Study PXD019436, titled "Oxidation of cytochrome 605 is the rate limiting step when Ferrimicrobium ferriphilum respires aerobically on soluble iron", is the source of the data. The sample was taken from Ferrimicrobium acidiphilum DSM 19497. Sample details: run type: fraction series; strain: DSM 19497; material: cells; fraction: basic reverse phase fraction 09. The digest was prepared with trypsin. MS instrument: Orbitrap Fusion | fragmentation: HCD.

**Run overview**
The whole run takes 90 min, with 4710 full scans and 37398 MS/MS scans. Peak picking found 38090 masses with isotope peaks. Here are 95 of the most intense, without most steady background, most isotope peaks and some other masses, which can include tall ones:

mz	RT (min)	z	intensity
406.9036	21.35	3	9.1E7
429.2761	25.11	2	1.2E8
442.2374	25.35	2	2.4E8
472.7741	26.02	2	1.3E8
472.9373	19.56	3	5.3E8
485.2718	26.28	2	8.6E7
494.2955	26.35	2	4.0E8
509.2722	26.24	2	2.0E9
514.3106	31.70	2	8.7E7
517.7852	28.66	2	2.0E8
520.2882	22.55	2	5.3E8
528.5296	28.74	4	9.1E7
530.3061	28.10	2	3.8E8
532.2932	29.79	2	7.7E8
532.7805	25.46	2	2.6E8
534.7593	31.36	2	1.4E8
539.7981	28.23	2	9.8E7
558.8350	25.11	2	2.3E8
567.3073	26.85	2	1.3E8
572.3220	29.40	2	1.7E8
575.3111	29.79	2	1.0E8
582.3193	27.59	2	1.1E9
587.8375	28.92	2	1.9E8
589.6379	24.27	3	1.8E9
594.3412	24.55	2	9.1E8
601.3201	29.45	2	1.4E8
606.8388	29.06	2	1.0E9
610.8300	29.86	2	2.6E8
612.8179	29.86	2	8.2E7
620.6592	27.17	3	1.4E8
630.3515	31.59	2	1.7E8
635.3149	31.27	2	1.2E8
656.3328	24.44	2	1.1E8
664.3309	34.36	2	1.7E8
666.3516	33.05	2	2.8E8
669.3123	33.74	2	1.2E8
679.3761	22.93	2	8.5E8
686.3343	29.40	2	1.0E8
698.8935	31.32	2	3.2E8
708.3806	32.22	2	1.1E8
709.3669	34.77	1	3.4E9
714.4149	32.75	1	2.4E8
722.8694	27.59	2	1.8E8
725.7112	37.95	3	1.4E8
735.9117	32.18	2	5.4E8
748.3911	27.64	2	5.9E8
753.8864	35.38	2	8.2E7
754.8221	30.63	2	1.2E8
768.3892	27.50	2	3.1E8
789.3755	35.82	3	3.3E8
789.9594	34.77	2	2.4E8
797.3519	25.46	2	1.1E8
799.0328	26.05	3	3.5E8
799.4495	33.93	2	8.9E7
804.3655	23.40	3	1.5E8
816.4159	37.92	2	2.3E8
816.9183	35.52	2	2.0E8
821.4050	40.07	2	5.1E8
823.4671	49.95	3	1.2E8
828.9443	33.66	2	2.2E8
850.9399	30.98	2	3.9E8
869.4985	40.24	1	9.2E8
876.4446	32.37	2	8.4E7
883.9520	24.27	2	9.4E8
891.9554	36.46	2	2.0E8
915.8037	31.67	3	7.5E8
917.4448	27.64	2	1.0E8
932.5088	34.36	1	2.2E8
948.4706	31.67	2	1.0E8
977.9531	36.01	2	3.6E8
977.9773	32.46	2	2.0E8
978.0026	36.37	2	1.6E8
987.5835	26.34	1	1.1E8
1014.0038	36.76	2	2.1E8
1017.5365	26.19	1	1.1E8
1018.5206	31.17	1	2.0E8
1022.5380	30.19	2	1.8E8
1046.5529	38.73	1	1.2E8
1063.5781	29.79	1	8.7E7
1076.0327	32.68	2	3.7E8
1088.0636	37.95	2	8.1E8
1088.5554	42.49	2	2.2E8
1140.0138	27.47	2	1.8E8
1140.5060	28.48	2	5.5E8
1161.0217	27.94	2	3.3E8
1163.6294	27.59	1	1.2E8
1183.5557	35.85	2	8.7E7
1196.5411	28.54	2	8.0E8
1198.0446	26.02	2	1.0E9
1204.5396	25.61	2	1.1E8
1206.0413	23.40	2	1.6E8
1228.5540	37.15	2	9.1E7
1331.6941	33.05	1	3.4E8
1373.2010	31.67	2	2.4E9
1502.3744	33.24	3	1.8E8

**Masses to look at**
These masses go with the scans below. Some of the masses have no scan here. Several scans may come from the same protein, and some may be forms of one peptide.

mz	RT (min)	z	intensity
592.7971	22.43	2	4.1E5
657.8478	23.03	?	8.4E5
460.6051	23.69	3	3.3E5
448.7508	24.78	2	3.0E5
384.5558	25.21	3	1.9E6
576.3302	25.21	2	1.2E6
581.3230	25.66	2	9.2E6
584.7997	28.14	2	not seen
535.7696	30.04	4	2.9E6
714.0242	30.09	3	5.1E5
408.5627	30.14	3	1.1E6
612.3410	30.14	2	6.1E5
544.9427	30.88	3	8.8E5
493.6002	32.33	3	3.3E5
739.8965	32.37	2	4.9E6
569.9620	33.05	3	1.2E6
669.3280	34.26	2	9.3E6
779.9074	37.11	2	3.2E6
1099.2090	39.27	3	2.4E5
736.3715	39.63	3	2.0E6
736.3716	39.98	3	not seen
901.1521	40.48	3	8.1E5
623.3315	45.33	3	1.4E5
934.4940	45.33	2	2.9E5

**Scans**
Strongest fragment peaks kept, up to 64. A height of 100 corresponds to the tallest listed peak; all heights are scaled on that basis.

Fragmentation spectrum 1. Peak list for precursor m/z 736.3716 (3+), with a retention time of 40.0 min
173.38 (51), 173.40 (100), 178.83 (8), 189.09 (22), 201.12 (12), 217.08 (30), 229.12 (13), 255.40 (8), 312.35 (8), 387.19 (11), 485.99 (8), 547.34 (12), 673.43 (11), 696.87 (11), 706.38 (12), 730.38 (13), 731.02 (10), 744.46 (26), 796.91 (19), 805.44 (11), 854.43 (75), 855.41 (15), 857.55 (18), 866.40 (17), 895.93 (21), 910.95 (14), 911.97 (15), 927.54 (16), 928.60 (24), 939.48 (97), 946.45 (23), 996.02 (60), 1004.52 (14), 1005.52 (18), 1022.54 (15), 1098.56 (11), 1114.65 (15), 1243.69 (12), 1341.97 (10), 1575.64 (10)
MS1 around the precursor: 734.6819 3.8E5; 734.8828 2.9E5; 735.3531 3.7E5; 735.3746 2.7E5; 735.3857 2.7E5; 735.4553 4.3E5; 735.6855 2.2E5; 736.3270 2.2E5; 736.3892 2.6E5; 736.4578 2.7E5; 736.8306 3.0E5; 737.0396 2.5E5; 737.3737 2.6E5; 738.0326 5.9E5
Rank 1: SELGIDEAEQLFQAQ(+0.98)PFKR
Probability correct: 50%
Could also be: SELGIDEAEQLFQ(+0.98)AQPFKR - 35%
These differ only in where the modification sits.
Protein: Threonine--tRNA ligase (thrZ, A0A0D8FXE8)
Annotated peaks (top candidate):
y16^2+: 939.48
y14^2+: 854.43
y17^2+: 996.02
b2: 217.08
a2: 189.09
y13^2+: 796.91
y8-17: 1005.52
y8: 1022.54
y15^2+: 910.95
int(ID): 229.12
prec-18^3+: 730.38
int(ID-28): 201.12
y4: 547.34
b4: 387.19
y11^2+: 696.87

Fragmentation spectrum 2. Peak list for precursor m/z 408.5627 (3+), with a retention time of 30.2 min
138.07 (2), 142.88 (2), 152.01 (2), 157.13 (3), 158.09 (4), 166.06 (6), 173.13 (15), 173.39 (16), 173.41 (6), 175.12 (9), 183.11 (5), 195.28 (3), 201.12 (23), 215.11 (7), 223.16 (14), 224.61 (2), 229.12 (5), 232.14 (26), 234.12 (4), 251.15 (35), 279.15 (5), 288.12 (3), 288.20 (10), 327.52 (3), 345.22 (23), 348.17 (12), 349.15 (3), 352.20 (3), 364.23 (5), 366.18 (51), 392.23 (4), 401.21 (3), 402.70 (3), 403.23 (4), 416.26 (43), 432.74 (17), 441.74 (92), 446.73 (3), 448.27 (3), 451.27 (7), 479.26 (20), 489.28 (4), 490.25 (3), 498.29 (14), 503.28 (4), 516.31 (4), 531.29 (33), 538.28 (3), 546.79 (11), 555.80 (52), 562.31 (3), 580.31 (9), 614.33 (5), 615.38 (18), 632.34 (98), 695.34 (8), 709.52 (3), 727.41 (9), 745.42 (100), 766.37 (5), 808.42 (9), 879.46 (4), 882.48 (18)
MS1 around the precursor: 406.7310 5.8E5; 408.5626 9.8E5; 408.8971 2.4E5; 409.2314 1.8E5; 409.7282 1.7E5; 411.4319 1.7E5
Rank 1: IDIHLTDAIGR
Probability correct: 99%
Could also be: none found
Protein: Threonine--tRNA ligase (thrZ, A0A0D8FXE8)
Annotated peaks:
y7: 745.42
y6: 632.34
y8^2+: 441.74
y10^2+: 555.80
int(DIH): 366.18
y4: 416.26
int(IH): 251.15
y5: 531.29
y2: 232.14
a2: 201.12
y3: 345.22
b4: 479.26
y8: 882.48
y8-18^2+: 432.74
y9^2+: 498.29
int(IH-28): 223.16
y10-18^2+: 546.79
y1: 175.12
b7: 808.42
y7-18: 727.41
a4: 451.27
y2-17: 215.11
y6-18: 614.33
b2: 229.12
int(IHL): 364.23
y9-18^2+: 489.28
b8: 879.46
y1-17: 158.09
int(HLT): 352.20

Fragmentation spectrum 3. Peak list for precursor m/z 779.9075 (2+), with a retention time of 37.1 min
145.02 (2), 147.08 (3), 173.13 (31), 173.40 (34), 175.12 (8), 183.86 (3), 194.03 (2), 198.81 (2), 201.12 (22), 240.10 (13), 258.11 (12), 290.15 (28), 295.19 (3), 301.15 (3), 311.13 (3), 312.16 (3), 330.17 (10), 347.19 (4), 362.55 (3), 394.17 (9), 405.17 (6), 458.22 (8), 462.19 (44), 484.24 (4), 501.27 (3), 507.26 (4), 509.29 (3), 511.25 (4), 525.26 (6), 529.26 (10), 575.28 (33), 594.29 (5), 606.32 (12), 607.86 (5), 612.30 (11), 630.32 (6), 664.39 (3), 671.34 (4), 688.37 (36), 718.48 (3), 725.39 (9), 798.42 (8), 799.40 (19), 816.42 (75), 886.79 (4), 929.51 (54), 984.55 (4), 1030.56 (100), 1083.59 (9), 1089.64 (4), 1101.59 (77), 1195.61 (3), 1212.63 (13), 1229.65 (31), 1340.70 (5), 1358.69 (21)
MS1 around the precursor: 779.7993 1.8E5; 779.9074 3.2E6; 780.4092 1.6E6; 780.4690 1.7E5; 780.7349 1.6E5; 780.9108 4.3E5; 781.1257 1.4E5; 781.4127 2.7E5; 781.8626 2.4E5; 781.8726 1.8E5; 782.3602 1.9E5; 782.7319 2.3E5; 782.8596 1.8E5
Rank 1: SLEQATIQLLGDDR
Probability correct: 99%
Could also be: none found
Protein: Glutamine synthetase (glnA3, A0A0D8FSF7)
Annotated peaks:
y9: 1030.56
y10: 1101.59
y7: 816.42
y8: 929.51
y4: 462.19
y6: 688.37
y5: 575.28
y11: 1229.65
a2: 173.13
y2: 290.15
b2: 201.12
y12: 1358.69
y7-17: 799.40
int(EQ-18): 240.10
y11-17: 1212.63
y11-18^2+: 606.32
int(EQ): 258.11
b6-18: 612.30
b3: 330.17
b5: 529.26
b7-18: 725.39
y10-18: 1083.59
b4: 458.22
y7-18: 798.42
y1: 175.12
y3: 405.17
b6: 630.32
y12-18: 1340.70
y9-17^2+: 507.26
y6-17: 671.34
b5-18: 511.25
int(QAT): 301.15
a5: 501.27
b3-18: 312.16

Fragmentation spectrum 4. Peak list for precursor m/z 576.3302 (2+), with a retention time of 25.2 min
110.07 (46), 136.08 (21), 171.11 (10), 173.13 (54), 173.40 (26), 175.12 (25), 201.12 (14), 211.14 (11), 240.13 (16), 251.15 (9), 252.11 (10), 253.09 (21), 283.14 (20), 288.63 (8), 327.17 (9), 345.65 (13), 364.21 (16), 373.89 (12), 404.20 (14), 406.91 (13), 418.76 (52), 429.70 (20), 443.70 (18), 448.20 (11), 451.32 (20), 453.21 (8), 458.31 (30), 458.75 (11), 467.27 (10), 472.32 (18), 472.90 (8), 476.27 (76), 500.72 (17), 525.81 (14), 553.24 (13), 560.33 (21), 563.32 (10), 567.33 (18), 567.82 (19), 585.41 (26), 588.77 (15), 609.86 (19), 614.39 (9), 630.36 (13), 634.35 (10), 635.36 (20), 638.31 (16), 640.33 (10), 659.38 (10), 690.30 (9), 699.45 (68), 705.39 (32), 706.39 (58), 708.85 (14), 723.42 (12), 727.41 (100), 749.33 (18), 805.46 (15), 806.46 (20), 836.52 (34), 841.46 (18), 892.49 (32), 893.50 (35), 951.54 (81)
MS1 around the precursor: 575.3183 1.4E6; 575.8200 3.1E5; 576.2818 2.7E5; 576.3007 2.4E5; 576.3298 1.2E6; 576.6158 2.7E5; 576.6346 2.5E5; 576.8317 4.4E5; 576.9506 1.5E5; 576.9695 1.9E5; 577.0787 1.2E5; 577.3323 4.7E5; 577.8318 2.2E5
Rank 1: TVDHNLALLR
Probability correct: 99%
Could also be: none found
Protein: Dihydropteroate synthase (folP1, A0A0D8FXI3)
Annotated peaks:
y8: 951.54
y8^2+: 476.27
y6: 699.45
a2: 173.13
y7^2+: 418.76
immonium H: 110.07
y7: 836.52
y5: 585.41
y1: 175.12
prec-17^2+: 567.82
y4: 472.32
prec-18^2+: 567.33
b2: 201.12
y9^2+: 525.81
y8-18^2+: 467.27
b4: 453.21

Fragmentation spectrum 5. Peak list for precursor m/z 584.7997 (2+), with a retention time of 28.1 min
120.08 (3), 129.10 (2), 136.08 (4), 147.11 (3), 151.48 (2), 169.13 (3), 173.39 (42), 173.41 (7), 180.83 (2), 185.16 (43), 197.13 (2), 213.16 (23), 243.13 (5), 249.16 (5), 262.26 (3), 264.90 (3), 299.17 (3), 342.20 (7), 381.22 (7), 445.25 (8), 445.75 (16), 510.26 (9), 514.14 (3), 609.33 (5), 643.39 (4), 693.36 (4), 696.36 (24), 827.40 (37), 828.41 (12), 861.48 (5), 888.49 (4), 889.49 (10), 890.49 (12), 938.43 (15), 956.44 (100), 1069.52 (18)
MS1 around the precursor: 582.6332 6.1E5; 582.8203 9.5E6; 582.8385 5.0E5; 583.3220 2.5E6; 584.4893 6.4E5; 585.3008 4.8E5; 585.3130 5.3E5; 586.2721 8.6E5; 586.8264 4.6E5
Rank 1: VLEMSVEYAK
Probability correct: 99%
Could also be: none found
Protein: Acyl-CoA dehydrogenase (acdA1, A0A0D8FY89)
Annotated peaks:
y8: 956.44
a2: 185.16
y7: 827.40
y6: 696.36
b2: 213.16
y9: 1069.52
y8-18: 938.43
y4: 510.26
b3: 342.20
y3: 381.22
int(LE): 243.13
y5: 609.33
immonium Y: 136.08
y1: 147.11
y1-18: 129.10

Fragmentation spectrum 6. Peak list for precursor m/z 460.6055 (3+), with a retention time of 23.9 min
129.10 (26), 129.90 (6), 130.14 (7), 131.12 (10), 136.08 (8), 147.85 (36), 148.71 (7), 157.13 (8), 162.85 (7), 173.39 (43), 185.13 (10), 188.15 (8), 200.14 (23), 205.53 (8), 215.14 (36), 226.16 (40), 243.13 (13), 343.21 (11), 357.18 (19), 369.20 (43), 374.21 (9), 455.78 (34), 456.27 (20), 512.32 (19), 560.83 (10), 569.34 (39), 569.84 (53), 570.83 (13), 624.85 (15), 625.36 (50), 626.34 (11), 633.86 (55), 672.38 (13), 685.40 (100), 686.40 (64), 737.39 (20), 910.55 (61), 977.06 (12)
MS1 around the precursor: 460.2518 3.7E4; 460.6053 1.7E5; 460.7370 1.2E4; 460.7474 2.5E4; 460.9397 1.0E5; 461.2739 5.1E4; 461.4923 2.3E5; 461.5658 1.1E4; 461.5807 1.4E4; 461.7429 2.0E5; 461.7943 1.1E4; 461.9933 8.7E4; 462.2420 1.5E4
Rank 1: LQ(+0.98)NLPKPTIAQR
Probability correct: 98%
Could also be: none found
Protein: Trehalose import ATP-binding protein SugC (sugC2, A0A0D8FRC8)
Annotated peaks:
y6: 685.40
y8: 910.55
y11^2+: 633.86
y10^2+ M+1: 569.84
y11-17^2+: 625.36
int(PK): 226.16
y10^2+: 569.34
a2: 215.14
y8^2+: 455.78
y9^2+: 512.32
b3: 357.18
y11-18^2+: 624.85
b2: 243.13
y6^2+: 343.21
int(IA): 185.13
y10-17^2+: 560.83
y3: 374.21
int(IA-28): 157.13

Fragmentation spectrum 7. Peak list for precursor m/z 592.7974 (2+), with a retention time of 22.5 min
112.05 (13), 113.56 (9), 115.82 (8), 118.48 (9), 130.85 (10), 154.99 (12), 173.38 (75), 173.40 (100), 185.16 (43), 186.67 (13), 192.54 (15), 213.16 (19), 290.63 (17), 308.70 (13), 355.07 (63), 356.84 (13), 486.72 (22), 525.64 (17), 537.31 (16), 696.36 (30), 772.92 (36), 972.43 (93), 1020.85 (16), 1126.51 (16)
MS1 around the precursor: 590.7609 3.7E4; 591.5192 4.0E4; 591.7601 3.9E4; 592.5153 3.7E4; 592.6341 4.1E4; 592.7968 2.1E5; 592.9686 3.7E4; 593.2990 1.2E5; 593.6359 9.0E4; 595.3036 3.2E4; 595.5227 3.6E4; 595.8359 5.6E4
Compared with scan 5, this peptide measures about 16.00 Da heavier. The peaks in common include scan 5's b2 and y6. Shifted by that mass: scan 5's y8 to 972.43.
Rank 1: VLEM(+15.99)SVEYAK
Probability correct: 60%
Could also be: none found
Protein: Acyl-CoA dehydrogenase (acdA1, A0A0D8FY89), if the peptide is right
Annotated peaks:
y8: 972.43
a2: 185.16
y6: 696.36
y8^2+: 486.72
b2: 213.16

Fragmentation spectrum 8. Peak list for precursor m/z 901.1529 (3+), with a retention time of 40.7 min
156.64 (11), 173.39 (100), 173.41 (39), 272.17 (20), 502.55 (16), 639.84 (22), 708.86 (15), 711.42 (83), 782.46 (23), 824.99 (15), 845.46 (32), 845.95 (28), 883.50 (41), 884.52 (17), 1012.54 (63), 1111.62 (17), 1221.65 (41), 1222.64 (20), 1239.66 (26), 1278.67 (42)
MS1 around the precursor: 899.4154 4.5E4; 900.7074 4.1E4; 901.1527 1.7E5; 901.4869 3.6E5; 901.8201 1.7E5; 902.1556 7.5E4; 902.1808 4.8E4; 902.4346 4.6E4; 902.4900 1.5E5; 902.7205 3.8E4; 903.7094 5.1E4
Rank 1: LPAPLEESVEGVGLAQVETAPTQLPR
Probability correct: 90%
Could also be: none found
Protein: Glutamine synthetase (glnA3, A0A0D8FSF7)
Annotated peaks:
y6: 711.42
y9: 1012.54
b13: 1278.67
b12: 1221.65
y8: 883.50
y11: 1239.66
y7: 782.46
y2: 272.17
y11-17: 1222.64
y10: 1111.62

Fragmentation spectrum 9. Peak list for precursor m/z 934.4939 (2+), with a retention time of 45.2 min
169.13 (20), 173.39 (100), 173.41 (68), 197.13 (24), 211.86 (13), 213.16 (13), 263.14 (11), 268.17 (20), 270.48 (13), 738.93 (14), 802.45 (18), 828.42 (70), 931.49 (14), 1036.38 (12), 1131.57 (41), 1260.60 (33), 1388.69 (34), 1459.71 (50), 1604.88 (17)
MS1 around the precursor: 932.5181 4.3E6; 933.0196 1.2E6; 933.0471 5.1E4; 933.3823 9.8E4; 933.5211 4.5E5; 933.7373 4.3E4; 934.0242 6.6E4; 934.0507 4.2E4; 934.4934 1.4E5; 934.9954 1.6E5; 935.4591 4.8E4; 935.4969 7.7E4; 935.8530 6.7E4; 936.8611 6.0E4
Rank 1: VLPVAQEAEEWAN(+0.98)IVAK
Probability correct: 80%
Could also be: none found
Protein: Threonine--tRNA ligase (thrZ, A0A0D8FXE8), if the peptide is right
Annotated peaks:
y15^2+: 828.42
y13: 1459.71
y10: 1131.57
y12: 1388.69
y11: 1260.60
int(PV): 197.13
int(PV-28): 169.13
int(PVA): 268.17
y7: 802.45
y8: 931.49
b2: 213.16

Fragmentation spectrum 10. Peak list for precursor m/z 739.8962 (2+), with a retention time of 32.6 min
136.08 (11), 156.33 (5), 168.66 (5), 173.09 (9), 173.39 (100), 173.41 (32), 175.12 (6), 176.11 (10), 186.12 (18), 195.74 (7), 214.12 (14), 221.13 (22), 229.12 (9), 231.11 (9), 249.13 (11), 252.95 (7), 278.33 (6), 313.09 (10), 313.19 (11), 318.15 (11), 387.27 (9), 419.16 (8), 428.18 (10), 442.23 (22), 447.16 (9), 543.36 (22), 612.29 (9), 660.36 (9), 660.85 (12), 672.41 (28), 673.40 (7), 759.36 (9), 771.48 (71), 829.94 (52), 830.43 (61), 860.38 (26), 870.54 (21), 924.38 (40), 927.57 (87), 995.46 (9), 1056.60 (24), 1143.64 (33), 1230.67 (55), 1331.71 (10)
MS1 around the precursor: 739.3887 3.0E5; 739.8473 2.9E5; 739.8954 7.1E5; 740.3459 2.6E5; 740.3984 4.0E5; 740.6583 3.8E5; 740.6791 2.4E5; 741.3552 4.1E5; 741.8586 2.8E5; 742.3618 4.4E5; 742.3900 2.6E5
Rank 1: FTSSEGVVEGVLVR
Probability correct: 99%
Could also be: none found
Protein: Ribosome maturation factor RimP (rimP, A0A0D8FVX1)
Annotated peaks:
y9: 927.57
y7: 771.48
y12: 1230.67
y11: 1143.64
y6: 672.41
y10: 1056.60
y5: 543.36
a2: 221.13
y8: 870.54
b3-18: 318.15
b2: 249.13
y13: 1331.71
y3: 387.27
int(VE): 229.12
b2-18: 231.11
y1: 175.12

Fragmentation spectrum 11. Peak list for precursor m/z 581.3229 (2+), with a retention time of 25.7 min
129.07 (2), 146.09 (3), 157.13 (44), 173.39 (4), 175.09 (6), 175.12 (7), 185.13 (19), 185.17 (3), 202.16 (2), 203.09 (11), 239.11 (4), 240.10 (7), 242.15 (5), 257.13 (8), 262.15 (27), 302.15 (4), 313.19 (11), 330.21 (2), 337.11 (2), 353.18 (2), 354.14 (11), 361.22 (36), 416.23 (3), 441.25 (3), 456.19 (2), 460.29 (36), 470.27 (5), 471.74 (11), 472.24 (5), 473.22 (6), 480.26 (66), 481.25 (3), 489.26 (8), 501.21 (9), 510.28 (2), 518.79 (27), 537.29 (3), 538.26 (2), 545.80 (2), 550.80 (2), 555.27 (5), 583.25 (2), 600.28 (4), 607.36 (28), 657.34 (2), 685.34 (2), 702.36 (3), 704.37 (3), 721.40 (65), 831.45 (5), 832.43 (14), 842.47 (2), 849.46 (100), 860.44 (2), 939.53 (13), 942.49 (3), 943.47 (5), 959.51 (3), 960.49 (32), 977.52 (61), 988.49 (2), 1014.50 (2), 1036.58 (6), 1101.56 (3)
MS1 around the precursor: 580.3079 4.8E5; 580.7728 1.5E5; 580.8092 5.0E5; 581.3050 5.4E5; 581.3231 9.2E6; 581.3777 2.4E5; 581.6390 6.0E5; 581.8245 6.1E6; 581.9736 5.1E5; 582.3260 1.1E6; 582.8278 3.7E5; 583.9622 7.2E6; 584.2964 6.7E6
Rank 1: ALQQNFVVSR
Probability correct: 99%
Could also be: none found
Protein: ATP-binding protein (FEAC_07720, A0A0D8FVM5)
Annotated peaks:
y7: 849.46
y8-18^2+: 480.26
y6: 721.40
y8: 977.52
a2: 157.13
y4: 460.29
y3: 361.22
y8-17: 960.49
y5: 607.36
y2: 262.15
b2: 185.13
y7-17: 832.43
b3: 313.19
y8^2+: 489.26
int(QQ): 257.13
y1: 175.12
int(LQ): 242.15
y7-18: 831.45
y6-17: 704.37
y8-18: 959.51
b6: 702.36
y7-18^2+: 416.23
y9-17^2+: 537.29
b4: 441.25
b5-17: 538.26
y9^2+: 545.80
b6-17: 685.34

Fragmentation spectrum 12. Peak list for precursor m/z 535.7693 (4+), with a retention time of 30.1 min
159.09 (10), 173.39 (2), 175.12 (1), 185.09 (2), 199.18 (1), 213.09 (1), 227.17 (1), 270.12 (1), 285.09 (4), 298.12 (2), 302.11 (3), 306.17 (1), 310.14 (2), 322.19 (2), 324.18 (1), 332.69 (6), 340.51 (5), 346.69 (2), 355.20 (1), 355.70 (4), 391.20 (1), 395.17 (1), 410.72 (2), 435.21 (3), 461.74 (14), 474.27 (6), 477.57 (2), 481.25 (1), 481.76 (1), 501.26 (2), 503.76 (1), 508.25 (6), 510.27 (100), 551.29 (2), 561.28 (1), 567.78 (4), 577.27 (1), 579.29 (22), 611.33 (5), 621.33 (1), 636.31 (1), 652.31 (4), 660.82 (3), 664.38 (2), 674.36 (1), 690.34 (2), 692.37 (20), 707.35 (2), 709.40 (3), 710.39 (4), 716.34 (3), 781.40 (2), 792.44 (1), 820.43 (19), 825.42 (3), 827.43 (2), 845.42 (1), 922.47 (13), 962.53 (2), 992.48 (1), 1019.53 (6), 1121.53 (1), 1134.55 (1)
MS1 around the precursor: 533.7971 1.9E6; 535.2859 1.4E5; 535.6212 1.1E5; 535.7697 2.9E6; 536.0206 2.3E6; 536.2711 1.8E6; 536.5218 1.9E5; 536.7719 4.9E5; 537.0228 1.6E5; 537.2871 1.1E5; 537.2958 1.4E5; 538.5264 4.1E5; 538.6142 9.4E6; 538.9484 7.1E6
Rank 1: ALHGEALQWDPPDVHGIER
Probability correct: 99%
Could also be: none found
Protein: ATP-binding protein (FEAC_07720, A0A0D8FVM5)
Annotated peaks:
y9^2+: 510.27
b6: 579.29
b7: 692.37
b8: 820.43
y8^2+: 461.74
y8: 922.47
immonium W: 159.09
y9: 1019.53
y4: 474.27
b5: 508.25
y9^3+: 340.51
y5: 611.33
y6: 710.39
y10^2+: 567.78
y11-17^2+: 652.31
y6^2+: 355.70
y7: 825.42
y12-17^2+: 716.34
int(WD): 302.11
y11^2+: 660.82
b3: 322.19
a7: 664.38
b7^2+: 346.69
a6: 551.29
y13^2+: 781.40
int(DPP): 310.14
b8^2+: 410.72
y18^3+: 690.34
y9-18^2+: 501.26
int(DP-28): 185.09
b10: 1121.53
a8: 792.44
b10^2+: 561.28
int(DP): 213.09
int(HGEA): 395.17
y5^2+: 306.17
b7-18: 674.36
y1: 175.12
b9^2+: 503.76
y10: 1134.55

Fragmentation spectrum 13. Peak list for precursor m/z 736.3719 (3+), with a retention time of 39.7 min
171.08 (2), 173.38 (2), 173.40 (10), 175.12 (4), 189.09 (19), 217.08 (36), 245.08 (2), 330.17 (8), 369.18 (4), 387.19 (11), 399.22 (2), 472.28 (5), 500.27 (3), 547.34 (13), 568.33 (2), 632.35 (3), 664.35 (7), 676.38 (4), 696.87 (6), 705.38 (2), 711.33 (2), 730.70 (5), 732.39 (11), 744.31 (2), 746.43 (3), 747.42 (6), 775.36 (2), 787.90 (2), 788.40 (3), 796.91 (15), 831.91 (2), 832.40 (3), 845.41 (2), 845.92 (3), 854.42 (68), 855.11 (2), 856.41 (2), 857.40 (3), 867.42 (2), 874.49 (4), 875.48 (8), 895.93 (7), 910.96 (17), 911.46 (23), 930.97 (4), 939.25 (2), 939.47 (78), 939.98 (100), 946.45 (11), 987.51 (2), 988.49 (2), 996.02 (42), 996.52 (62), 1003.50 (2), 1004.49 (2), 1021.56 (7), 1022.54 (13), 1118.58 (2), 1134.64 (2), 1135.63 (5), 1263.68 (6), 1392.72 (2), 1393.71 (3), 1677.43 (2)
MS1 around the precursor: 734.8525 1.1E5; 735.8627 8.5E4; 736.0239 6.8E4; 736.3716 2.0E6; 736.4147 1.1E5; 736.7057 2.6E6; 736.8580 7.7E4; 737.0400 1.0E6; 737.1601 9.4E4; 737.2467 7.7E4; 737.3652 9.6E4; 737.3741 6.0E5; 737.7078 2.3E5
Rank 1: SELGIDEAEQLFQAQ(+0.98)PFKR
Probability correct: 95%
Could also be: none found
Protein: Threonine--tRNA ligase (thrZ, A0A0D8FXE8)
Annotated peaks:
y16^2+ M+1: 939.98
y16^2+: 939.47
y14^2+: 854.42
y17^2+ M+1: 996.52
y17^2+: 996.02
b2: 217.08
y15^2+ M+1: 911.46
a2: 189.09
y15^2+: 910.96
y13^2+: 796.91
y4: 547.34
y8: 1022.54
b4: 387.19
y12^2+: 732.39
y7: 875.48
b3: 330.17
y17^3+: 664.35
y6: 747.42
y11^2+: 696.87
y10: 1263.68
a5: 472.28
y9: 1135.63
prec-17^3+: 730.70
y5: 676.38
y16-17^2+: 930.97
y1: 175.12
b4-18: 369.18
b5: 500.27
y10^2+: 632.35
y13-17^2+: 788.40
y14-17^2+: 845.92
y17-17^2+: 987.51
y11: 1392.72
int(LGID): 399.22
int(DE): 245.08
y14-18^2+: 845.41

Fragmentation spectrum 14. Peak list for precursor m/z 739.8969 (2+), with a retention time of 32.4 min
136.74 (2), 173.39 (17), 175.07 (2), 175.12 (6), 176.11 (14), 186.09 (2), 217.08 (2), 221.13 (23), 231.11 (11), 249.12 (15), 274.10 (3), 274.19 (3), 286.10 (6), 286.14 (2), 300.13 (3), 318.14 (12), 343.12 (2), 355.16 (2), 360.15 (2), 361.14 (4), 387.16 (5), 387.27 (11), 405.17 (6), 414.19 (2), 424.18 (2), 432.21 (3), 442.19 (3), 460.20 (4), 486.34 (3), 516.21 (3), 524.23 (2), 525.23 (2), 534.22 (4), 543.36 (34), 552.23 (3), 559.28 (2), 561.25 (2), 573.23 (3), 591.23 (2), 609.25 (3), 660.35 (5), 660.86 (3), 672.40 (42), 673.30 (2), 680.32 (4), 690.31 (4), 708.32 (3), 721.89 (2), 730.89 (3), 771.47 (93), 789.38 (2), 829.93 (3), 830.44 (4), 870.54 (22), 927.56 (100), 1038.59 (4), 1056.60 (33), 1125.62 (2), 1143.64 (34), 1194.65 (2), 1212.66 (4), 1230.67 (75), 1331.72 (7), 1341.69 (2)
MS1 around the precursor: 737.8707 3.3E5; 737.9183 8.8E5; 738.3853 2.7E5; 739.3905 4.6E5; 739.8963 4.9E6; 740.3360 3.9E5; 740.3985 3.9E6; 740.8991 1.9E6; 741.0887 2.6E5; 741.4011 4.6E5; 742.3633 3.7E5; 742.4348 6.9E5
The same precursor as scan 10 and at about the same time. The peaks in common include scan 10's y6, y7, y8, y9, y10, y11, y12 and y13.
Rank 1: FTSSEGVVEGVLVR
Probability correct: 99%
Could also be: none found
Protein: Ribosome maturation factor RimP (rimP, A0A0D8FVX1)
Annotated peaks:
y9: 927.56
y7: 771.47
y12: 1230.67
y6: 672.40
y11: 1143.64
y5: 543.36
y10: 1056.60
a2: 221.13
y8: 870.54
b2: 249.12
b3-18: 318.14
b2-18: 231.11
y3: 387.27
y13: 1331.72
y1: 175.12
y12-18: 1212.66
int(SSEG): 361.14
b7-18: 690.31
y10-18: 1038.59
b5-18: 534.22
a7: 680.32
b7: 708.32
y2: 274.19
y4: 486.34
prec-18^2+: 730.89
b6: 609.25
b5: 552.23
int(SEG): 274.10
y11-18: 1125.62
a5: 524.23
int(EGV): 286.14
b8-18: 789.38
int(SE): 217.08
int(SS): 175.07

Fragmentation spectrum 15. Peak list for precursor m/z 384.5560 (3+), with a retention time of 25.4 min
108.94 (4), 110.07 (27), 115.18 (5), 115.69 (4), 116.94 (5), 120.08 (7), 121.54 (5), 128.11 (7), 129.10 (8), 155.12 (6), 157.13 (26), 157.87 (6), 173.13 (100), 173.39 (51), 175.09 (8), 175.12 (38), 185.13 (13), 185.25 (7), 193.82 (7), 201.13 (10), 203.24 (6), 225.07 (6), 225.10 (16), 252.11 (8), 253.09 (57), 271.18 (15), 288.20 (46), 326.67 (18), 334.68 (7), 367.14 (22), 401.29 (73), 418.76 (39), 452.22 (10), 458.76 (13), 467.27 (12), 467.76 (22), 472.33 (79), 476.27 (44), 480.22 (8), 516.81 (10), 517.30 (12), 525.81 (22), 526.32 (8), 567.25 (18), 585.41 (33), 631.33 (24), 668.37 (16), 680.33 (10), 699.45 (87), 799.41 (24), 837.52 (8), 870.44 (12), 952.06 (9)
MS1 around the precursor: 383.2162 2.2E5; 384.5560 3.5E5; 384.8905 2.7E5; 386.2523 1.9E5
Same neutral mass as scan 4, in a different charge state and at about the same time. Shared peaks include scan 4's b2, y1, y4, y5, y6, y7^2+, y8^2+ and y9^2+.
Rank 1: TVDHNLALLR
Probability correct: 99%
Could also be: none found
Protein: Dihydropteroate synthase (folP1, A0A0D8FXI3)
Annotated peaks:
a2: 173.13
y6: 699.45
y4: 472.33
y3: 401.29
int(DH): 253.09
y2: 288.20
y8^2+: 476.27
y7^2+: 418.76
y1: 175.12
y5: 585.41
immonium H: 110.07
int(LA-28): 157.13
int(DHN): 367.14
y9^2+: 525.81
y8-17^2+: 467.76
b5: 567.25
int(DH-28): 225.10
y2-17: 271.18
int(LA): 185.13
y9-17^2+: 517.30
y8-18^2+: 467.27
b2: 201.13
y9-18^2+: 516.81
int(DHNL): 480.22
int(HN): 252.11

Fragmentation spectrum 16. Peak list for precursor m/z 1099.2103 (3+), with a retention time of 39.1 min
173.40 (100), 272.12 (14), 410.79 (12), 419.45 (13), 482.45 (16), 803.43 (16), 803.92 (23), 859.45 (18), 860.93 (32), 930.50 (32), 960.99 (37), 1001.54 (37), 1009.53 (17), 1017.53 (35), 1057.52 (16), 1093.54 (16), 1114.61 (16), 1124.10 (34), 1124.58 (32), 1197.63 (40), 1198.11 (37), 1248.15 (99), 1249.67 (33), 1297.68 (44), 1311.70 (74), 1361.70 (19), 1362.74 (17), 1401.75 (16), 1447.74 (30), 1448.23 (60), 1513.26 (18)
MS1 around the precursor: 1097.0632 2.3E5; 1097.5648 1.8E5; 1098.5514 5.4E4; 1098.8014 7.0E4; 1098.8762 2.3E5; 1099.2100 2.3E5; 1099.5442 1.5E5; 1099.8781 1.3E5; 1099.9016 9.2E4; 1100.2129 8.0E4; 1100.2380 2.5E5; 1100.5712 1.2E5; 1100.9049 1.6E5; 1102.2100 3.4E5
Rank 1: none found

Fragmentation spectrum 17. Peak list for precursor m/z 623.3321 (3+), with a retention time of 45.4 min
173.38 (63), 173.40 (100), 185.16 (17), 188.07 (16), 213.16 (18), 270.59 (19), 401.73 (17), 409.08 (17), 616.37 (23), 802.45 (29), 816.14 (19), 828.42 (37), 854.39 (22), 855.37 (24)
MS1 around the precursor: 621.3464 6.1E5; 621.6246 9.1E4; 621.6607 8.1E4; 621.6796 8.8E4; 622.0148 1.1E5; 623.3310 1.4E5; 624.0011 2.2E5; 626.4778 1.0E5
Rank 1: VLPVAQEAEEWAN(+0.98)IVAK
Probability correct: 55%
Could also be: none found
Protein: Threonine--tRNA ligase (thrZ, A0A0D8FXE8), if the peptide is right
Annotated peaks:
y15^2+: 828.42
y7: 802.45
y6: 616.37
b2: 213.16
y7^2+: 401.73
a2: 185.16

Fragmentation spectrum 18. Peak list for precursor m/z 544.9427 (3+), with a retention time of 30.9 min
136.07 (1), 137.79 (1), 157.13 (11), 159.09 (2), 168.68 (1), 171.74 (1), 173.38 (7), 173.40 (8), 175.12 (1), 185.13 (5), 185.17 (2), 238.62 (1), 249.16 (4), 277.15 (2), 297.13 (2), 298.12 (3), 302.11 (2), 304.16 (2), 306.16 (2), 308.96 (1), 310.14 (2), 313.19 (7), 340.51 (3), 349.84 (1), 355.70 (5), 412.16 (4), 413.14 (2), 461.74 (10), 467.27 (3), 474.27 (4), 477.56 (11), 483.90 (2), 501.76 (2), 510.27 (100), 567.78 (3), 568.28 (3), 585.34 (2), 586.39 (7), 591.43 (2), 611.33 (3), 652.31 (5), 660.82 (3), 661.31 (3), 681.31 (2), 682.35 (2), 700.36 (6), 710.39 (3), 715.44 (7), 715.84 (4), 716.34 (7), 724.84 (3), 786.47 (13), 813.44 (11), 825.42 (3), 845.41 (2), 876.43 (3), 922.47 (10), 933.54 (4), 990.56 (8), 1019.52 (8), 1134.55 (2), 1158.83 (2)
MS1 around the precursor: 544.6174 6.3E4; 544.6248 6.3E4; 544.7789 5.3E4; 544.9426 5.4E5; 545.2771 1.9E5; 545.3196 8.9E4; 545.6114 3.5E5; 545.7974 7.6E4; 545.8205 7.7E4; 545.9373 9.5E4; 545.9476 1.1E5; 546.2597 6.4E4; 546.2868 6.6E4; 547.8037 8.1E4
Relative to scan 12, this peptide measures about 507.24 Da lighter. Recurring here: that scan's y7, y8, y8^2+, y9, y9^2+, y10, y10^2+ and y11^2+. Moved by the same mass: scan 12's b7 to 185.13 (b2 here), b8 to 313.19 (b3 here).
Rank 1: ALQWDPPDVHGIER
Probability correct: 99%
Could also be: none found
Protein: ATP-binding protein (FEAC_07720, A0A0D8FVM5)
Annotated peaks:
y9^2+: 510.27
a2: 157.13
y8: 922.47
y8^2+: 461.74
y9: 1019.52
y12-17^2+: 716.34
b3: 313.19
y6^2+: 355.70
b2: 185.13
y11-17^2+: 652.31
y4: 474.27
y12-18^2+: 715.84
y10^2+ M+1: 568.28
y10^2+: 567.78
y5: 611.33
y6: 710.39
y11^2+: 660.82
y12^2+: 724.84
y7: 825.42
y2: 304.16
y5^2+: 306.16
y10: 1134.55
immonium W: 159.09
int(WD): 302.11
int(DPP): 310.14
y1: 175.12

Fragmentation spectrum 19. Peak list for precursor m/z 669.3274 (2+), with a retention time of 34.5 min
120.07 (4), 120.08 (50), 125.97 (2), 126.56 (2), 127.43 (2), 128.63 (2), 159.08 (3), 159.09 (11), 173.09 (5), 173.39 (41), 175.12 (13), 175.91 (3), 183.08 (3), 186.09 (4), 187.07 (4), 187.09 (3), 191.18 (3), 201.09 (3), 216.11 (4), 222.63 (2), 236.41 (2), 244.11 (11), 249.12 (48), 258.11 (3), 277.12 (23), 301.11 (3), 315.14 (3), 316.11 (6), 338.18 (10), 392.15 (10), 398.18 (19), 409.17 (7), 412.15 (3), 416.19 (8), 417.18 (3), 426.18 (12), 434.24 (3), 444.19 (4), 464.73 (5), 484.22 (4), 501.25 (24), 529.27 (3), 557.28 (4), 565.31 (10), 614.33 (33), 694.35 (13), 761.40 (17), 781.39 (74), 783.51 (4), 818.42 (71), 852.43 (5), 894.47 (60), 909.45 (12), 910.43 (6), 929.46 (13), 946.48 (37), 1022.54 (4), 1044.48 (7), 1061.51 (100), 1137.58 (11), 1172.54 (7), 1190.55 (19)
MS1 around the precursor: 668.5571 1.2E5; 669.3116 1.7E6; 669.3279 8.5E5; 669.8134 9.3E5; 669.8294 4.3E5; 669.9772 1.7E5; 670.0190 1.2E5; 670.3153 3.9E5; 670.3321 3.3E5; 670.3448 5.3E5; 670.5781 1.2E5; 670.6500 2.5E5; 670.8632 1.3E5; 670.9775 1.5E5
Rank 1: EAGWLSEYNIR
Probability correct: 99%
Could also be: none found
Protein: ATP-binding protein (FEAC_07720, A0A0D8FVM5)
Annotated peaks:
y6: 781.39
y7: 894.47
y1: 175.12
y5: 694.35
b4-18: 426.18
immonium W: 159.09
y9: 1137.58
y4: 565.31
a4: 416.19
a2: 173.09
b4: 444.19
b5: 557.28
b2-18: 183.08
b2: 201.09
b3: 258.11
int(AGW): 315.14

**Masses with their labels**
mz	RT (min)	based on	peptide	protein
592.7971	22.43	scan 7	VLEM(+15.99)SVEYAK (uncertain)	acdA1, if the peptide is right
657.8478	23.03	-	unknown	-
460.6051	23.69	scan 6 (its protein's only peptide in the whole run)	LQ(+0.98)NLPKPTIAQR	sugC2 (rests on one peptide)
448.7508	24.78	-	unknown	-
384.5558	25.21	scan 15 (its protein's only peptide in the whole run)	TVDHNLALLR	folP1 (rests on one peptide)
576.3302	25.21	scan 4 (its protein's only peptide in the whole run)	TVDHNLALLR	folP1 (rests on one peptide)
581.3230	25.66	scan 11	ALQQNFVVSR	ATP-binding protein (A0A0D8FVM5)
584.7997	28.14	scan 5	VLEMSVEYAK	acdA1
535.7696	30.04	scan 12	ALHGEALQWDPPDVHGIER	ATP-binding protein (A0A0D8FVM5)
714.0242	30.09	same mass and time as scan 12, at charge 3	ALHGEALQWDPPDVHGIER	ATP-binding protein (A0A0D8FVM5)
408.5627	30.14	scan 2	IDIHLTDAIGR	thrZ
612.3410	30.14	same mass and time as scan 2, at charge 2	IDIHLTDAIGR	thrZ
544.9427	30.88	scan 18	ALQWDPPDVHGIER	ATP-binding protein (A0A0D8FVM5)
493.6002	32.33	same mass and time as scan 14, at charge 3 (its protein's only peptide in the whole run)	FTSSEGVVEGVLVR	rimP (rests on one peptide)
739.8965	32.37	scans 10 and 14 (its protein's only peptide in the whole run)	FTSSEGVVEGVLVR	rimP (rests on one peptide)
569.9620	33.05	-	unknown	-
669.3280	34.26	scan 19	EAGWLSEYNIR	ATP-binding protein (A0A0D8FVM5)
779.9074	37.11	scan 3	SLEQATIQLLGDDR	glnA3
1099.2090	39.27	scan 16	unknown	-
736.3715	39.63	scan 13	SELGIDEAEQLFQAQ(+0.98)PFKR	thrZ
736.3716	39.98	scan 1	SELGIDEAEQLFQAQ(+0.98)PFKR (site uncertain)	thrZ
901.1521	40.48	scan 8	LPAPLEESVEGVGLAQVETAPTQLPR	glnA3
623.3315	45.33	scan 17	VLPVAQEAEEWAN(+0.98)IVAK (uncertain)	thrZ, if the peptide is right
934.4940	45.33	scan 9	VLPVAQEAEEWAN(+0.98)IVAK (uncertain)	thrZ, if the peptide is right

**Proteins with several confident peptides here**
- Scans 1, 2 and 13: 2 peptides of Threonine--tRNA ligase (thrZ, A0A0D8FXE8). These scans cover residues 134-152 and 467-477 of its 643 residues. Scans 9 and 17 may belong here too.
- Scans 3 and 8: 2 peptides of Glutamine synthetase (glnA3, A0A0D8FSF7). These scans cover residues 334-373 of its 413 residues.
- Scans 11, 12, 18 and 19: 4 peptides of ATP-binding protein (FEAC_07720, A0A0D8FVM5). These scans cover residues 91-100, 206-216 and 356-374 of its 427 residues.